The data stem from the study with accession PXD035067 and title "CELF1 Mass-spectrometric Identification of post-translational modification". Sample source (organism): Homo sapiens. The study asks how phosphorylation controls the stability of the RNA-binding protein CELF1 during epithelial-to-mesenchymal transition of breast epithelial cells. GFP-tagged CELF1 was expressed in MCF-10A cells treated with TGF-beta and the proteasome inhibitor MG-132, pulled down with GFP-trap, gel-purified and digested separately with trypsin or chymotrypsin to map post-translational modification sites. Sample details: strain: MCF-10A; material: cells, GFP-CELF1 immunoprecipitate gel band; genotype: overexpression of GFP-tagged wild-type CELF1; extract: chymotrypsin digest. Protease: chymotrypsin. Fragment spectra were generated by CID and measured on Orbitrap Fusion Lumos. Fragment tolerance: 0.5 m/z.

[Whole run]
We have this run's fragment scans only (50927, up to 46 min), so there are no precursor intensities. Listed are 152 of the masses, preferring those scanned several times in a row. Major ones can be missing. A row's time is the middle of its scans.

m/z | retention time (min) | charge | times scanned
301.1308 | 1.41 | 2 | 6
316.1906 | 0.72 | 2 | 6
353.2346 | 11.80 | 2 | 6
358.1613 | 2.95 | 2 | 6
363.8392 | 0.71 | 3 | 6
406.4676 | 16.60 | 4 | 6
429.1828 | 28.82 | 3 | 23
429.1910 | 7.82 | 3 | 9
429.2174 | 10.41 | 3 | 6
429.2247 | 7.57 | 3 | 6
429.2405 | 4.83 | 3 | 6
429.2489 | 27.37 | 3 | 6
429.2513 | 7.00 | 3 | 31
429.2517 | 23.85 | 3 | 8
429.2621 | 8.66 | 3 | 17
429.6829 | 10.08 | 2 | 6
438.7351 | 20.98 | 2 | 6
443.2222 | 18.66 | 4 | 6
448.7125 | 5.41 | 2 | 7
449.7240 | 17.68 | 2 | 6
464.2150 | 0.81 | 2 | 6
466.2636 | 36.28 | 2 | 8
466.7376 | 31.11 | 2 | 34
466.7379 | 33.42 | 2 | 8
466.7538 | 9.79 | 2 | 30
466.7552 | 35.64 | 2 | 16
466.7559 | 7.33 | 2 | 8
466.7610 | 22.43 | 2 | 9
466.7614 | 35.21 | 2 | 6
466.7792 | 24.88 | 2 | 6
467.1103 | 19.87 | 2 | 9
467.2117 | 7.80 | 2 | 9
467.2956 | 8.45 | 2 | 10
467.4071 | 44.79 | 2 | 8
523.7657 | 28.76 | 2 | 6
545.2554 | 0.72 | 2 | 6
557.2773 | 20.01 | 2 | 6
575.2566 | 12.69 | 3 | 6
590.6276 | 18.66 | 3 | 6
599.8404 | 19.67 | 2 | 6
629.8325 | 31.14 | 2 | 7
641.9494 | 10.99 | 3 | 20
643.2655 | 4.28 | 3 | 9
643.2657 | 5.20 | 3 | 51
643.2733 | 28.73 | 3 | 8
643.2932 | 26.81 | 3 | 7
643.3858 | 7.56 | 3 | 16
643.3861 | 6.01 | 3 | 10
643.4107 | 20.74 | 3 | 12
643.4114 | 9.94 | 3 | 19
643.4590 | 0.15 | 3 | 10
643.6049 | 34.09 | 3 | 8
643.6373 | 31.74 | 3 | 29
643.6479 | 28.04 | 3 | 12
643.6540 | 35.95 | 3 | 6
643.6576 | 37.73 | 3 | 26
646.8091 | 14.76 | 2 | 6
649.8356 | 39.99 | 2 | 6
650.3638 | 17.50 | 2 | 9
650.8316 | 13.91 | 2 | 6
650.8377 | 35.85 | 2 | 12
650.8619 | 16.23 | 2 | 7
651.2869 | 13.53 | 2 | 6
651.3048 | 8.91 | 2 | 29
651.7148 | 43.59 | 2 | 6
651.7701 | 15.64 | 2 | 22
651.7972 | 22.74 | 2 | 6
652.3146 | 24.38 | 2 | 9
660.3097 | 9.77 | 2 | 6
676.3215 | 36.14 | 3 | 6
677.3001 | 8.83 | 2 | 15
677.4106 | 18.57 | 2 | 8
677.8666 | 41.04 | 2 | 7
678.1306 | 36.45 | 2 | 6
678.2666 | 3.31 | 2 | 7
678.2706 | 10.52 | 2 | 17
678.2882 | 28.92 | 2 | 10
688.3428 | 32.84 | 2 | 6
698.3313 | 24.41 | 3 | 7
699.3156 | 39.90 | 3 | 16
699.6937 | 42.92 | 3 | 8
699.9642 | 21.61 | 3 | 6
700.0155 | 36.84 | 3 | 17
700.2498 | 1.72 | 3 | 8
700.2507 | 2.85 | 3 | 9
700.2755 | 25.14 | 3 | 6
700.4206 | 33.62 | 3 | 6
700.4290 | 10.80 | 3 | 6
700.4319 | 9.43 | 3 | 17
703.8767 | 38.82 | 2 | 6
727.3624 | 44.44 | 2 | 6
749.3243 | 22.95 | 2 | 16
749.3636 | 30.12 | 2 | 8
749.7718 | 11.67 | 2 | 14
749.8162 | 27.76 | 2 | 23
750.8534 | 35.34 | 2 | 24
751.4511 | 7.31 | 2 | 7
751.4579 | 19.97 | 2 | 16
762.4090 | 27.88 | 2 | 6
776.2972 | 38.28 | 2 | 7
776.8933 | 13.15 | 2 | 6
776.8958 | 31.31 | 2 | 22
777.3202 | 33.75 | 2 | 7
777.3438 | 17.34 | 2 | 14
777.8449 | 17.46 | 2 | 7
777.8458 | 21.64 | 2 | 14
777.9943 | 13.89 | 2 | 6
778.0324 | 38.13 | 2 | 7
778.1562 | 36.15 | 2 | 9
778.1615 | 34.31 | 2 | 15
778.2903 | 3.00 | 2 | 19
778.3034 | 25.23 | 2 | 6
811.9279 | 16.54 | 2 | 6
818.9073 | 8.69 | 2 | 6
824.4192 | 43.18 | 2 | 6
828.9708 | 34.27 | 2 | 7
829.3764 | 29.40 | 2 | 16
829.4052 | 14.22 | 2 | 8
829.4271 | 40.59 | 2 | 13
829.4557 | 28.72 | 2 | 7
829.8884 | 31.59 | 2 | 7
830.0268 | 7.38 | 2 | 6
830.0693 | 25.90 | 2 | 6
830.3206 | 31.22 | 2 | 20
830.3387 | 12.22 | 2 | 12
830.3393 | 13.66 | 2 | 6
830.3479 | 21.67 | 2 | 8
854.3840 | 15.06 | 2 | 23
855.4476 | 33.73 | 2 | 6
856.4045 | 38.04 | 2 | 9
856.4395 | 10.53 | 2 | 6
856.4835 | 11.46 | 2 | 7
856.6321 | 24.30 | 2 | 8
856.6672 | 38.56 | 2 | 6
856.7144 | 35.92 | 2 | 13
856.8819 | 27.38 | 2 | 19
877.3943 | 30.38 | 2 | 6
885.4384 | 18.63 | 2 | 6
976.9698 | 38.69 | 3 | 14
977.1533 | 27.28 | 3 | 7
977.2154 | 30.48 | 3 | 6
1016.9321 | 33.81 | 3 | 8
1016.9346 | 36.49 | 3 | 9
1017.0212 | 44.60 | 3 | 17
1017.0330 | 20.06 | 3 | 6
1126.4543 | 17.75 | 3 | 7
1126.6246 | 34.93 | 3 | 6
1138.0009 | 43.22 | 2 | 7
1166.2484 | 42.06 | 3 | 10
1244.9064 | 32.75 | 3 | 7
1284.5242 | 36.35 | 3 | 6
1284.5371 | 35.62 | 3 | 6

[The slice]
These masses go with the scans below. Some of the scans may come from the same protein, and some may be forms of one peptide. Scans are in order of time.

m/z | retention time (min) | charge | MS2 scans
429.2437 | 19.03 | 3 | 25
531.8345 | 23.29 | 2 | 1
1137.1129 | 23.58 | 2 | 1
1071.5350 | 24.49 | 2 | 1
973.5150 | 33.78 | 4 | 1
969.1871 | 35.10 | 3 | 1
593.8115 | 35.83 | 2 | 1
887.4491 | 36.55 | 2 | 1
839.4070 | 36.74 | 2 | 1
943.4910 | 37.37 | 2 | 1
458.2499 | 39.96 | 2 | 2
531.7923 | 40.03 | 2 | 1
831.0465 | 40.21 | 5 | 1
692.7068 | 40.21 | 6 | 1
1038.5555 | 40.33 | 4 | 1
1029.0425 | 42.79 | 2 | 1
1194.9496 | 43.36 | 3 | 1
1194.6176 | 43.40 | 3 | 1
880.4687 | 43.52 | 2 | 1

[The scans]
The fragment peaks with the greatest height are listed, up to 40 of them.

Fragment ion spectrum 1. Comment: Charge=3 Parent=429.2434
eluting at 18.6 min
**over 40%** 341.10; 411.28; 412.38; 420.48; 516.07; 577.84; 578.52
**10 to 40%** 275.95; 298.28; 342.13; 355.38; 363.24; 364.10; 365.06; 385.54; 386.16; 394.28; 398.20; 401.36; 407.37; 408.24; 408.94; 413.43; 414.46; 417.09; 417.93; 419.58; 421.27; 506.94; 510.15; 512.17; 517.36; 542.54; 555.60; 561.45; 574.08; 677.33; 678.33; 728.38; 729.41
Candidate: no reliable match

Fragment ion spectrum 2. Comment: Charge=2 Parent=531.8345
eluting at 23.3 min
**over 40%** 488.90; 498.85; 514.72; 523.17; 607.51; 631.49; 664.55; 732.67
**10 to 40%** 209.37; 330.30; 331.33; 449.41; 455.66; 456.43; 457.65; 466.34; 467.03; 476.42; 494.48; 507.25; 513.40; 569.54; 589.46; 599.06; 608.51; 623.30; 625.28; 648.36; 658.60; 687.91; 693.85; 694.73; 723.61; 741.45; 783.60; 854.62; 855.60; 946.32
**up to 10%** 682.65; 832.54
Candidate: AHATIIPKVL (confidence 99%)
Protein: Serine/threonine-protein phosphatase 2A 65 kDa regulatory subunit A alpha isoform (PPP2R1A, P30153)
Interpreted peaks: 456.43 -> y4, 569.54 -> y5, 682.65 -> y6, 783.60 -> y7, 854.62 -> y8, 494.48 -> b5, 607.51 -> b6, 832.54 -> b8, 476.42 -> b5-H2O, 589.46 -> b6-H2O, 466.34 -> a5 or b9++, 523.17 -> precursor-H2O++, 608.51 -> b6 iso1, 855.60 -> y8 iso1

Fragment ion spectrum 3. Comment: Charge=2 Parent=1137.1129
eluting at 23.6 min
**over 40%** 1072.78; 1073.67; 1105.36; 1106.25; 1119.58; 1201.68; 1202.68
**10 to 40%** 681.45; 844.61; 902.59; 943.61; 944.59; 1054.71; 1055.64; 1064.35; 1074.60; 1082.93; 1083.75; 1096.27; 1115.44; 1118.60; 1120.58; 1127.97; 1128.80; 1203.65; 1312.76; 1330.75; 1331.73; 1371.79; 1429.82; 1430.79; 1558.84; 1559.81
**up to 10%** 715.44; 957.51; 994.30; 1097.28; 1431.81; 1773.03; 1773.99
Candidate: TGKTITLEVEPSDTIENVKAK (confidence 90%)
Protein: Ubiquitin-ribosomal protein eL40 fusion protein (UBA52, P62987) (or a close relative)
Interpreted peaks: 902.59 -> y8, 1201.68 -> y11, 1330.75 -> y12, 1429.82 -> y13, 1558.84 -> y14, 1773.03 -> y16, 994.30 -> y18++, 715.44 -> b7, 844.61 -> b8, 943.61 -> b9, 1072.78 -> b10, 1371.79 -> b13, 1064.35 -> b20++, 1312.76 -> y12-H2O, 1054.71 -> b10-H2O, 1127.97 -> precursor-H2O++, 944.59 -> b9 iso1, 1073.67 -> b10 iso1, 1202.68 -> y11 iso1, 1331.73 -> y12 iso1, 1430.79 -> y13 iso1, 1559.81 -> y14 iso1, 1773.99 -> y16 iso1

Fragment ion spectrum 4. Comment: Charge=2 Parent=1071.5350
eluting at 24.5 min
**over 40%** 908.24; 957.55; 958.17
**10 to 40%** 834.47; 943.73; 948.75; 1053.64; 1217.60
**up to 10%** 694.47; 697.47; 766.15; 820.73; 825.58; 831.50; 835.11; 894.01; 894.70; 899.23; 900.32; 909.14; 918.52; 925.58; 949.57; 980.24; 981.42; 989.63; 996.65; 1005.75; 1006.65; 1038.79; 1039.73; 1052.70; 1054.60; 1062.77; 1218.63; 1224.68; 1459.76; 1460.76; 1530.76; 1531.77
Candidate: RAISHEHSPSDLEAHFVPL (confidence 99%)
Protein: Serine/threonine-protein phosphatase 2A 65 kDa regulatory subunit A alpha isoform (PPP2R1A, P30153)
Interpreted peaks: 925.58 -> y8, 1224.68 -> y11, 958.17 -> y17++, 694.47 -> b6, 831.50 -> b7, 918.52 -> b8, 1217.60 -> b11, 1459.76 -> b13, 1530.76 -> b14, 834.47 -> b15++, 908.24 -> b16++, 957.55 -> b17++, 1062.77 -> precursor-H2O++, 1218.63 -> b11 iso1, 1460.76 -> b13 iso1, 1531.77 -> b14 iso1

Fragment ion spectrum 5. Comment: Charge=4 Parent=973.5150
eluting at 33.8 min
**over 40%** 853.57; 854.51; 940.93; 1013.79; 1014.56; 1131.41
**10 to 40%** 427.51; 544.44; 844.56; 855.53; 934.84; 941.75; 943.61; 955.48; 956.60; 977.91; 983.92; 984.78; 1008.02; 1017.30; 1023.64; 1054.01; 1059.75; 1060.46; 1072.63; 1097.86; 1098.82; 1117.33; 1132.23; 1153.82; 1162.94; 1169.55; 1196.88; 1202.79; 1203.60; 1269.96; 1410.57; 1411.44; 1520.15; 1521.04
Relative to scan 3, the neutral mass is about 1617.82 Da heavier. Recurring here: that scan's b8, b9 and b10.
Candidate: TGKTITLEVEPSDTIENVKAKIQDKEGIPPDQQRL (confidence 90%)
Protein: Ubiquitin-ribosomal protein eL40 fusion protein (UBA52, P62987) (or a close relative)
Interpreted peaks: 544.44 -> y4, 853.57 -> y7, 427.51 -> y7++, 1023.64 -> y9, 1153.82 -> y20++, 1410.57 -> y25++, 940.93 -> y25+++, 983.92 -> y26+++, 1059.75 -> y28+++, 1131.41 -> y30+++, 1202.79 -> y32+++, 844.56 -> b8, 943.61 -> b9, 1072.63 -> b10, 1169.55 -> b11, 1520.15 -> b28++, 1013.79 -> b28+++, 955.48 -> b18-H2O++, 854.51 -> y7 iso1

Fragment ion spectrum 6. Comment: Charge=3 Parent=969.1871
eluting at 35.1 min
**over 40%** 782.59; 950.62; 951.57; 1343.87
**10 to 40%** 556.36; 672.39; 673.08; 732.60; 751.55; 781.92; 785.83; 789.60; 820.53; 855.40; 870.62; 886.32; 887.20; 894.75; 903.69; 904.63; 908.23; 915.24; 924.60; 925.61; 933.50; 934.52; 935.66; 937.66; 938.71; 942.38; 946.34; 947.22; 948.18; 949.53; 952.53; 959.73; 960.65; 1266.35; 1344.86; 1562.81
Candidate: AAVATAM(+15.99)PAEHVAVQVPAPEPTPGPVRIL (confidence 60%); alternatively another sequence or form (confidence 40%)
Protein: Probable ATP-dependent RNA helicase DDX20 (DDX20, Q9UHI6), if the peptide is right
Interpreted peaks: 751.55 -> y7, 949.53 -> y9, 1343.87 -> y13, 672.39 -> y13++, 785.83 -> y15++, 732.60 -> b15++, 1562.81 -> b16, 781.92 -> b16++, 925.61 -> b28+++, 1344.86 -> y13 iso1

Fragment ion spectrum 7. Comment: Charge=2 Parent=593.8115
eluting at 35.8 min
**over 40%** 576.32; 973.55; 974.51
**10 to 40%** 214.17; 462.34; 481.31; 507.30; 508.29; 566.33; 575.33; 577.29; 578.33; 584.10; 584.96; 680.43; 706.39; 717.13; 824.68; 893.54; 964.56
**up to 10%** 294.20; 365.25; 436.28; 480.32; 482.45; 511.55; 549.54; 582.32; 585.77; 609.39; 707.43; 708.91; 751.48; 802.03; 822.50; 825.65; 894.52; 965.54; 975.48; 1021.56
Candidate: AAAPGIGAAAAAAGF (confidence 99%)
Protein: Insulin receptor substrate 4 (IRS4, O14654)
Interpreted peaks: 294.20 -> y3, 365.25 -> y4, 436.28 -> y5, 507.30 -> y6, 578.33 -> y7, 706.39 -> y9, 973.55 -> y12, 214.17 -> b3, 481.31 -> b6, 609.39 -> b8, 680.43 -> b9, 751.48 -> b10, 822.50 -> b11, 893.54 -> b12, 964.56 -> b13, 1021.56 -> b14, 584.96 -> precursor-H2O++, 482.45 -> b6 iso1, 707.43 -> y9 iso1, 894.52 -> b12 iso1, 965.54 -> b13 iso1, 974.51 -> y12 iso1

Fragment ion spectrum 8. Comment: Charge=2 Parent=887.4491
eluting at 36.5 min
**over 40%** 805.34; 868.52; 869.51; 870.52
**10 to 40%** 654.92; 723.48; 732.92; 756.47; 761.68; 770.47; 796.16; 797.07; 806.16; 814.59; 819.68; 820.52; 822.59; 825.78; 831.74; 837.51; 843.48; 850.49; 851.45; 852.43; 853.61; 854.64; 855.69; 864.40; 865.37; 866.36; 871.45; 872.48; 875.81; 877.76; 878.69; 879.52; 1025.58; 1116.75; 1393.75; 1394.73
Candidate: TLVRLPDDDPTAVAGSF (confidence 90%)
Protein: Coatomer subunit gamma-2 (COPG2, Q9UBF2)
Interpreted peaks: 864.40 -> y9, 1025.58 -> b9, 1393.75 -> b13, 805.34 -> b16++, 878.69 -> precursor-H2O++, 1394.73 -> b13 iso1

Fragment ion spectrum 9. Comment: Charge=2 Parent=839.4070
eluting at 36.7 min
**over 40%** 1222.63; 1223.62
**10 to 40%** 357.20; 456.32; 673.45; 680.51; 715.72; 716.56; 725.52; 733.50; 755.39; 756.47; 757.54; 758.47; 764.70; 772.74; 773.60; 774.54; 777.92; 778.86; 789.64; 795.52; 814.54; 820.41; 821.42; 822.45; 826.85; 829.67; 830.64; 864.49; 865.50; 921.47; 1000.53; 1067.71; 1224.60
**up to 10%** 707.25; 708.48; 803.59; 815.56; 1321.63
Candidate: DIQVPNFPADETKGF (confidence 90%)
Protein: Glutamine--tRNA ligase (QARS1, P47897)
Interpreted peaks: 864.49 -> y8, 1222.63 -> y11, 1321.63 -> y12, 725.52 -> y13++, 357.20 -> b3, 456.32 -> b4, 814.54 -> b7, 830.64 -> precursor-H2O++, 815.56 -> b7 iso1, 865.50 -> y8 iso1, 1223.62 -> y11 iso1

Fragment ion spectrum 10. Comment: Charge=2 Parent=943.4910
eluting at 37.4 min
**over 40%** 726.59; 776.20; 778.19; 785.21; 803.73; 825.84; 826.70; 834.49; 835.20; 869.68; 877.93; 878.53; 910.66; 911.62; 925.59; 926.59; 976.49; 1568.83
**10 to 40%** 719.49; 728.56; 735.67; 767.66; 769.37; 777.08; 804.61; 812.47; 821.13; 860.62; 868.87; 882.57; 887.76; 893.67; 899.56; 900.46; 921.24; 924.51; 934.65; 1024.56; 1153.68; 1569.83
Candidate: RLIVDEAINEDNSVVSL (confidence 99%)
Protein: Transitional endoplasmic reticulum ATPase (VCP, P55072)
Interpreted peaks: 976.49 -> y9, 726.59 -> b6, 910.66 -> b8, 1024.56 -> b9, 1153.68 -> b10, 735.67 -> b13++, 1568.83 -> b14, 785.21 -> b14++, 893.67 -> b8-NH3, 882.57 -> a8, 934.65 -> precursor-H2O++, 911.62 -> b8 iso1, 1569.83 -> b14 iso1

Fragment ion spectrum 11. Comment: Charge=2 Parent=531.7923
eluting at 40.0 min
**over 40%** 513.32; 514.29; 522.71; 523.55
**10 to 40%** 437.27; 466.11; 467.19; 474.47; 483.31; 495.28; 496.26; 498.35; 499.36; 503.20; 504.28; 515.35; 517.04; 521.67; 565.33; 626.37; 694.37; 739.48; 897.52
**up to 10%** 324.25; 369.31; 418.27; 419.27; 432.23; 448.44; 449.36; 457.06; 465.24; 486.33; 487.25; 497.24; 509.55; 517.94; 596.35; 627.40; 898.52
Candidate: LALAEQLGTF (confidence 99%)
Protein: Serine/threonine-protein phosphatase 2A 65 kDa regulatory subunit A alpha isoform (PPP2R1A, P30153)
Interpreted peaks: 324.25 -> y3, 437.27 -> y4, 565.33 -> y5, 694.37 -> y6, 369.31 -> b4, 498.35 -> b5, 626.37 -> b6, 739.48 -> b7, 897.52 -> b9, 522.71 -> precursor-H2O++, 627.40 -> b6 iso1, 898.52 -> b9 iso1

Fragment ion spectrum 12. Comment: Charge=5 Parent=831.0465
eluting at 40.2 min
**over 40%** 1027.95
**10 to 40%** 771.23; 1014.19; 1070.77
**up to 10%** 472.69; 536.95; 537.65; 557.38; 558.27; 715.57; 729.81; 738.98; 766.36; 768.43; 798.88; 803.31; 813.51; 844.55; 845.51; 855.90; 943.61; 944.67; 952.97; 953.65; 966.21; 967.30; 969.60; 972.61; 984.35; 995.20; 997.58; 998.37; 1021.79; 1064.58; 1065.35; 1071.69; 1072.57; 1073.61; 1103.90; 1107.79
Relative to scan 5, this peptide measures about 260.17 Da heavier. Shared peaks include scan 5's b8, b9 and b10. Moved by the same mass, divided by the ion's charge: scan 5's y7++ to 557.38 (y9++ here).
Candidate: TGKTITLEVEPSDTIENVKAKIQDKEGIPPDQQRLIF (confidence 90%)
Protein: Ubiquitin-ribosomal protein eL40 fusion protein (UBA52, P62987) (or a close relative)
Interpreted peaks: 557.38 -> y9++, 771.23 -> y13++, 844.55 -> b8, 943.61 -> b9, 1072.57 -> b10, 536.95 -> b10++, 1103.90 -> y19-H2O++, 845.51 -> b8 iso1, 944.67 -> b9 iso1, 1073.61 -> b10 iso1

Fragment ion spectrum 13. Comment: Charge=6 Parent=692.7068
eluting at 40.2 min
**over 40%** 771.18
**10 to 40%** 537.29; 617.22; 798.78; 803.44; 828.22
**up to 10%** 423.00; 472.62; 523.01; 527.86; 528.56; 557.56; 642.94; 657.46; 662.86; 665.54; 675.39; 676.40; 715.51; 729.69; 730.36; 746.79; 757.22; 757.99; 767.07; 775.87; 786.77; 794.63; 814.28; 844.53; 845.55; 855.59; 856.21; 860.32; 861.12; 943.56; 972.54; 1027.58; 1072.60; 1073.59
Same neutral mass as scan 12, at another charge and at about the same time. The peaks in common include scan 12's b8, b10, b10++ and y13++.
Candidate: TGKTITLEVEPSDTIENVKAKIQDKEGIPPDQQRLIF (confidence 90%)
Protein: Ubiquitin-ribosomal protein eL40 fusion protein (UBA52, P62987) (or a close relative)
Interpreted peaks: 771.18 -> y13++, 828.22 -> y14++, 844.53 -> b8, 423.00 -> b8++, 472.62 -> b9++, 1072.60 -> b10, 537.29 -> b10++, 845.55 -> b8 iso1, 1073.59 -> b10 iso1

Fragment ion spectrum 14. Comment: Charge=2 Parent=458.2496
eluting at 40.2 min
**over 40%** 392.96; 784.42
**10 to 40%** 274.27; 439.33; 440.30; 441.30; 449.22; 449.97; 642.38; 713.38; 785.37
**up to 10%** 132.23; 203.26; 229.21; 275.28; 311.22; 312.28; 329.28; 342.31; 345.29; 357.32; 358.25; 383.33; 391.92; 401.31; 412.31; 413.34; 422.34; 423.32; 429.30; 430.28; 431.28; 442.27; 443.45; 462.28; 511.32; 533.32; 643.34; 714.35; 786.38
Candidate: GSAAAAAAAAAL (confidence 40%); alternatively MASPALAAAL (confidence 40%); alternatively another sequence or form (confidence 20%)
Interpreted peaks (first sequence): 132.23 -> y1, 203.26 -> y2, 274.27 -> y3, 345.29 -> y4, 429.30 -> b6, 642.38 -> b9, 713.38 -> b10, 784.42 -> b11, 449.22 -> precursor-H2O++, 643.34 -> b9 iso1, 714.35 -> b10 iso1, 785.37 -> b11 iso1

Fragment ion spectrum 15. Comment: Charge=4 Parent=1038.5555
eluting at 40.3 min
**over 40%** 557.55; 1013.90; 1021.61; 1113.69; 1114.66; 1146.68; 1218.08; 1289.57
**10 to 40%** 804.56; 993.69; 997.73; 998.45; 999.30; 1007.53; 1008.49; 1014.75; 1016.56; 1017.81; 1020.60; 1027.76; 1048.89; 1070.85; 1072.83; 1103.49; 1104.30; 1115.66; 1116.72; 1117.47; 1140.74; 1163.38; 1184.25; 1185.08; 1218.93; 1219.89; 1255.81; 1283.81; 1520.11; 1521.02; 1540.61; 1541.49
Against scan 5, this peptide measures about 260.16 Da heavier. Recurring here: that scan's b10, b28++ and b28+++. Moved by the same mass, divided by the ion's charge: that scan's y4 to 804.56 (y6 here), y7 to 1113.69 (y9 here), y7++ to 557.55 (y9++ here), y9 to 1283.81 (y11 here), y25++ to 1540.61 (y27++ here).
Candidate: TGKTITLEVEPSDTIENVKAKIQDKEGIPPDQQRLIF (confidence 90%)
Protein: Ubiquitin-ribosomal protein eL40 fusion protein (UBA52, P62987) (or a close relative)
Interpreted peaks: 804.56 -> y6, 1016.56 -> y8, 1113.69 -> y9, 557.55 -> y9++, 1283.81 -> y11, 1048.89 -> y18++, 1540.61 -> y27++, 1103.49 -> y29+++, 1146.68 -> y30+++, 1184.25 -> y31+++, 1218.08 -> y32+++, 1255.81 -> y33+++, 1072.83 -> b10, 1185.08 -> b22++, 1520.11 -> b28++, 1013.90 -> b28+++, 1114.66 -> y9 iso1

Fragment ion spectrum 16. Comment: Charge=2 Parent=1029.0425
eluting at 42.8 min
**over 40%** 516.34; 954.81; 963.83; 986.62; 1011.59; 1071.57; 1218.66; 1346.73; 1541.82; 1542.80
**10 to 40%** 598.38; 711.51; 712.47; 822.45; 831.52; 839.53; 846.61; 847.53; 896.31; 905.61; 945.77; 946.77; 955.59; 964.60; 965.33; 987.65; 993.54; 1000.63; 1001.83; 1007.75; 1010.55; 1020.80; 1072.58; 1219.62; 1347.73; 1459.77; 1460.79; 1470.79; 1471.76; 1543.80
Candidate: NVADVVIKFPEEEAPSTVL (confidence 90%)
Protein: Dolichyl-diphosphooligosaccharide--protein glycosyltransferase subunit 2 (RPN2, P04844)
Interpreted peaks: 516.34 -> y5, 1071.57 -> y10, 1218.66 -> y11, 1346.73 -> y12, 1459.77 -> y13, 598.38 -> b6, 711.51 -> b7, 839.53 -> b8, 986.62 -> b9, 1470.79 -> b13, 1541.82 -> b14, 963.83 -> b18++, 822.45 -> b8-NH3, 712.47 -> b7 iso1, 987.65 -> b9 iso1, 1072.58 -> y10 iso1, 1219.62 -> y11 iso1, 1347.73 -> y12 iso1, 1460.79 -> y13 iso1, 1471.76 -> b13 iso1, 1542.80 -> b14 iso1

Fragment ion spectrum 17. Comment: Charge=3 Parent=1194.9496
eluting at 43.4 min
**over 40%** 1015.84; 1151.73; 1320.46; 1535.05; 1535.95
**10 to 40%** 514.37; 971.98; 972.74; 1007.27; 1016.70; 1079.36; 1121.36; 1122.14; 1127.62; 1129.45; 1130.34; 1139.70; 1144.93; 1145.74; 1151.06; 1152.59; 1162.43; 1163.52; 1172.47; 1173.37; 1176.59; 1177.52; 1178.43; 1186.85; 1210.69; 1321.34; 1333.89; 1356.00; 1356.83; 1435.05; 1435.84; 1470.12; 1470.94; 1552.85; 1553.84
Candidate: AAARAAVSAFPTDSLERDLSPSSAPAVASAAEPTLAL at M+1 (confidence 90%)
Protein: Insulin receptor substrate 4 (IRS4, O14654)
Interpreted peaks: 514.37 -> y5, 1210.69 -> y13, 1552.85 -> y17, 1333.89 -> y27++, 971.98 -> b19++, 1015.84 -> b20++, 1186.85 -> b24++, 1320.46 -> b27++, 1356.00 -> b28++, 1435.05 -> b30++, 1470.12 -> b31++, 1535.05 -> b32++, 1127.62 -> b35+++, 1151.06 -> b23++ or b36+++, 1177.52 -> y24++ or b24-H2O++, 1553.84 -> y17 iso1

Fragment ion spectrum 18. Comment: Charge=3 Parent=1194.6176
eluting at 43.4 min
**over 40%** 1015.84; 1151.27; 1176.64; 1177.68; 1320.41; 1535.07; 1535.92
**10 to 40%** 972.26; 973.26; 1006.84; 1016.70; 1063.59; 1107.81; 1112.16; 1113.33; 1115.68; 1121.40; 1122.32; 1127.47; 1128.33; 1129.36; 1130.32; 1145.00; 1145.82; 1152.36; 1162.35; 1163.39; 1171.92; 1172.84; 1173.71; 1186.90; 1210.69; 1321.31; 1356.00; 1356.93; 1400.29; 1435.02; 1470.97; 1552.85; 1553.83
Candidate: AAARAAVSAFPTDSLERDLSPSSAPAVASAAEPTLAL (confidence 90%)
Protein: Insulin receptor substrate 4 (IRS4, O14654)
Interpreted peaks: 1210.69 -> y13, 1552.85 -> y17, 972.26 -> b19++, 1015.84 -> b20++, 1107.81 -> b22++, 1151.27 -> b23++, 1186.90 -> b24++, 1320.41 -> b27++, 1356.00 -> b28++, 1435.02 -> b30++, 1535.07 -> b32++, 1127.47 -> b35+++, 1553.83 -> y17 iso1

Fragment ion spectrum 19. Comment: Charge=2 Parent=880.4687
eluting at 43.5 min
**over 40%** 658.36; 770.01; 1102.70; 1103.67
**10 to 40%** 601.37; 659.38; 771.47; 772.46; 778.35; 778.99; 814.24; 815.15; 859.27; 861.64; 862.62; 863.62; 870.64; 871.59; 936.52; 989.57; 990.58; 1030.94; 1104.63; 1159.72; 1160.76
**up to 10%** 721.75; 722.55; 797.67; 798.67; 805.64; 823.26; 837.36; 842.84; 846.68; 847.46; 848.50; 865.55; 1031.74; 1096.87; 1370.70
Candidate: FLEVGRSTVIGPGELW (confidence 90%)
Protein: Insulin receptor substrate 4 (IRS4, O14654)
Interpreted peaks: 601.37 -> y5, 658.36 -> y6, 771.47 -> y7, 870.64 -> y8, 1370.70 -> y13, 989.57 -> b9, 1102.70 -> b10, 1159.72 -> b11, 871.59 -> precursor-H2O++, 659.38 -> y6 iso1, 990.58 -> b9 iso1, 1103.67 -> b10 iso1, 1160.76 -> b11 iso1

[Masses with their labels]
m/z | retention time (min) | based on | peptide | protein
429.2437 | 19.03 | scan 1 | not assigned | -
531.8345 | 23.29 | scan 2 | AHATIIPKVL | PPP2R1A
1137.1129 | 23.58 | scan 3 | TGKTITLEVEPSDTIENVKAK | UBA52 (or a close relative)
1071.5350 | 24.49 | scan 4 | RAISHEHSPSDLEAHFVPL | PPP2R1A
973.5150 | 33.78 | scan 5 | TGKTITLEVEPSDTIENVKAKIQDKEGIPPDQQRL | UBA52 (or a close relative)
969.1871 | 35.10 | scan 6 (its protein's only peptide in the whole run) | AAVATAM(+15.99)PAEHVAVQVPAPEPTPGPVRIL (uncertain) | DDX20, if the peptide is right (rests on one peptide)
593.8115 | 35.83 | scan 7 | AAAPGIGAAAAAAGF | IRS4
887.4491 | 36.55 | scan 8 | TLVRLPDDDPTAVAGSF | COPG2
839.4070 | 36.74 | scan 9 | DIQVPNFPADETKGF | QARS1
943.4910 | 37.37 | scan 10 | RLIVDEAINEDNSVVSL | VCP
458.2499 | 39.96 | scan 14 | GSAAAAAAAAAL (only a guess) | -
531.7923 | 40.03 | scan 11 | LALAEQLGTF | PPP2R1A
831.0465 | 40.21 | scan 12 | TGKTITLEVEPSDTIENVKAKIQDKEGIPPDQQRLIF | UBA52 (or a close relative)
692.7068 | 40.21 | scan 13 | TGKTITLEVEPSDTIENVKAKIQDKEGIPPDQQRLIF | UBA52 (or a close relative)
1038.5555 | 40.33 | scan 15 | TGKTITLEVEPSDTIENVKAKIQDKEGIPPDQQRLIF | UBA52 (or a close relative)
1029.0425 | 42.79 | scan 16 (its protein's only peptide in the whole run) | NVADVVIKFPEEEAPSTVL | RPN2 (rests on one peptide)
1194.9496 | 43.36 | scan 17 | AAARAAVSAFPTDSLERDLSPSSAPAVASAAEPTLAL at M+1 | IRS4
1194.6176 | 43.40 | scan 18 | AAARAAVSAFPTDSLERDLSPSSAPAVASAAEPTLAL | IRS4
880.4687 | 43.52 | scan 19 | FLEVGRSTVIGPGELW | IRS4

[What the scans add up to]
- Scans 2, 4 and 11: 3 peptides of Serine/threonine-protein phosphatase 2A 65 kDa regulatory subunit A alpha isoform (PPP2R1A, P30153). These scans cover residues 67-76, 113-131 and 478-487 of its 589 residues.
- Scans 3, 5, 12, 13 and 15: 3 peptides of Ubiquitin-ribosomal protein eL40 fusion protein (UBA52, P62987). These scans cover residues 9-45 of its 128 residues. Each could also come from a close relative.
- Scans 7, 17, 18 and 19: 3 peptides of Insulin receptor substrate 4 (IRS4, O14654). These scans cover residues 293-308, 1094-1130 and 1141-1155 of its 1257 residues.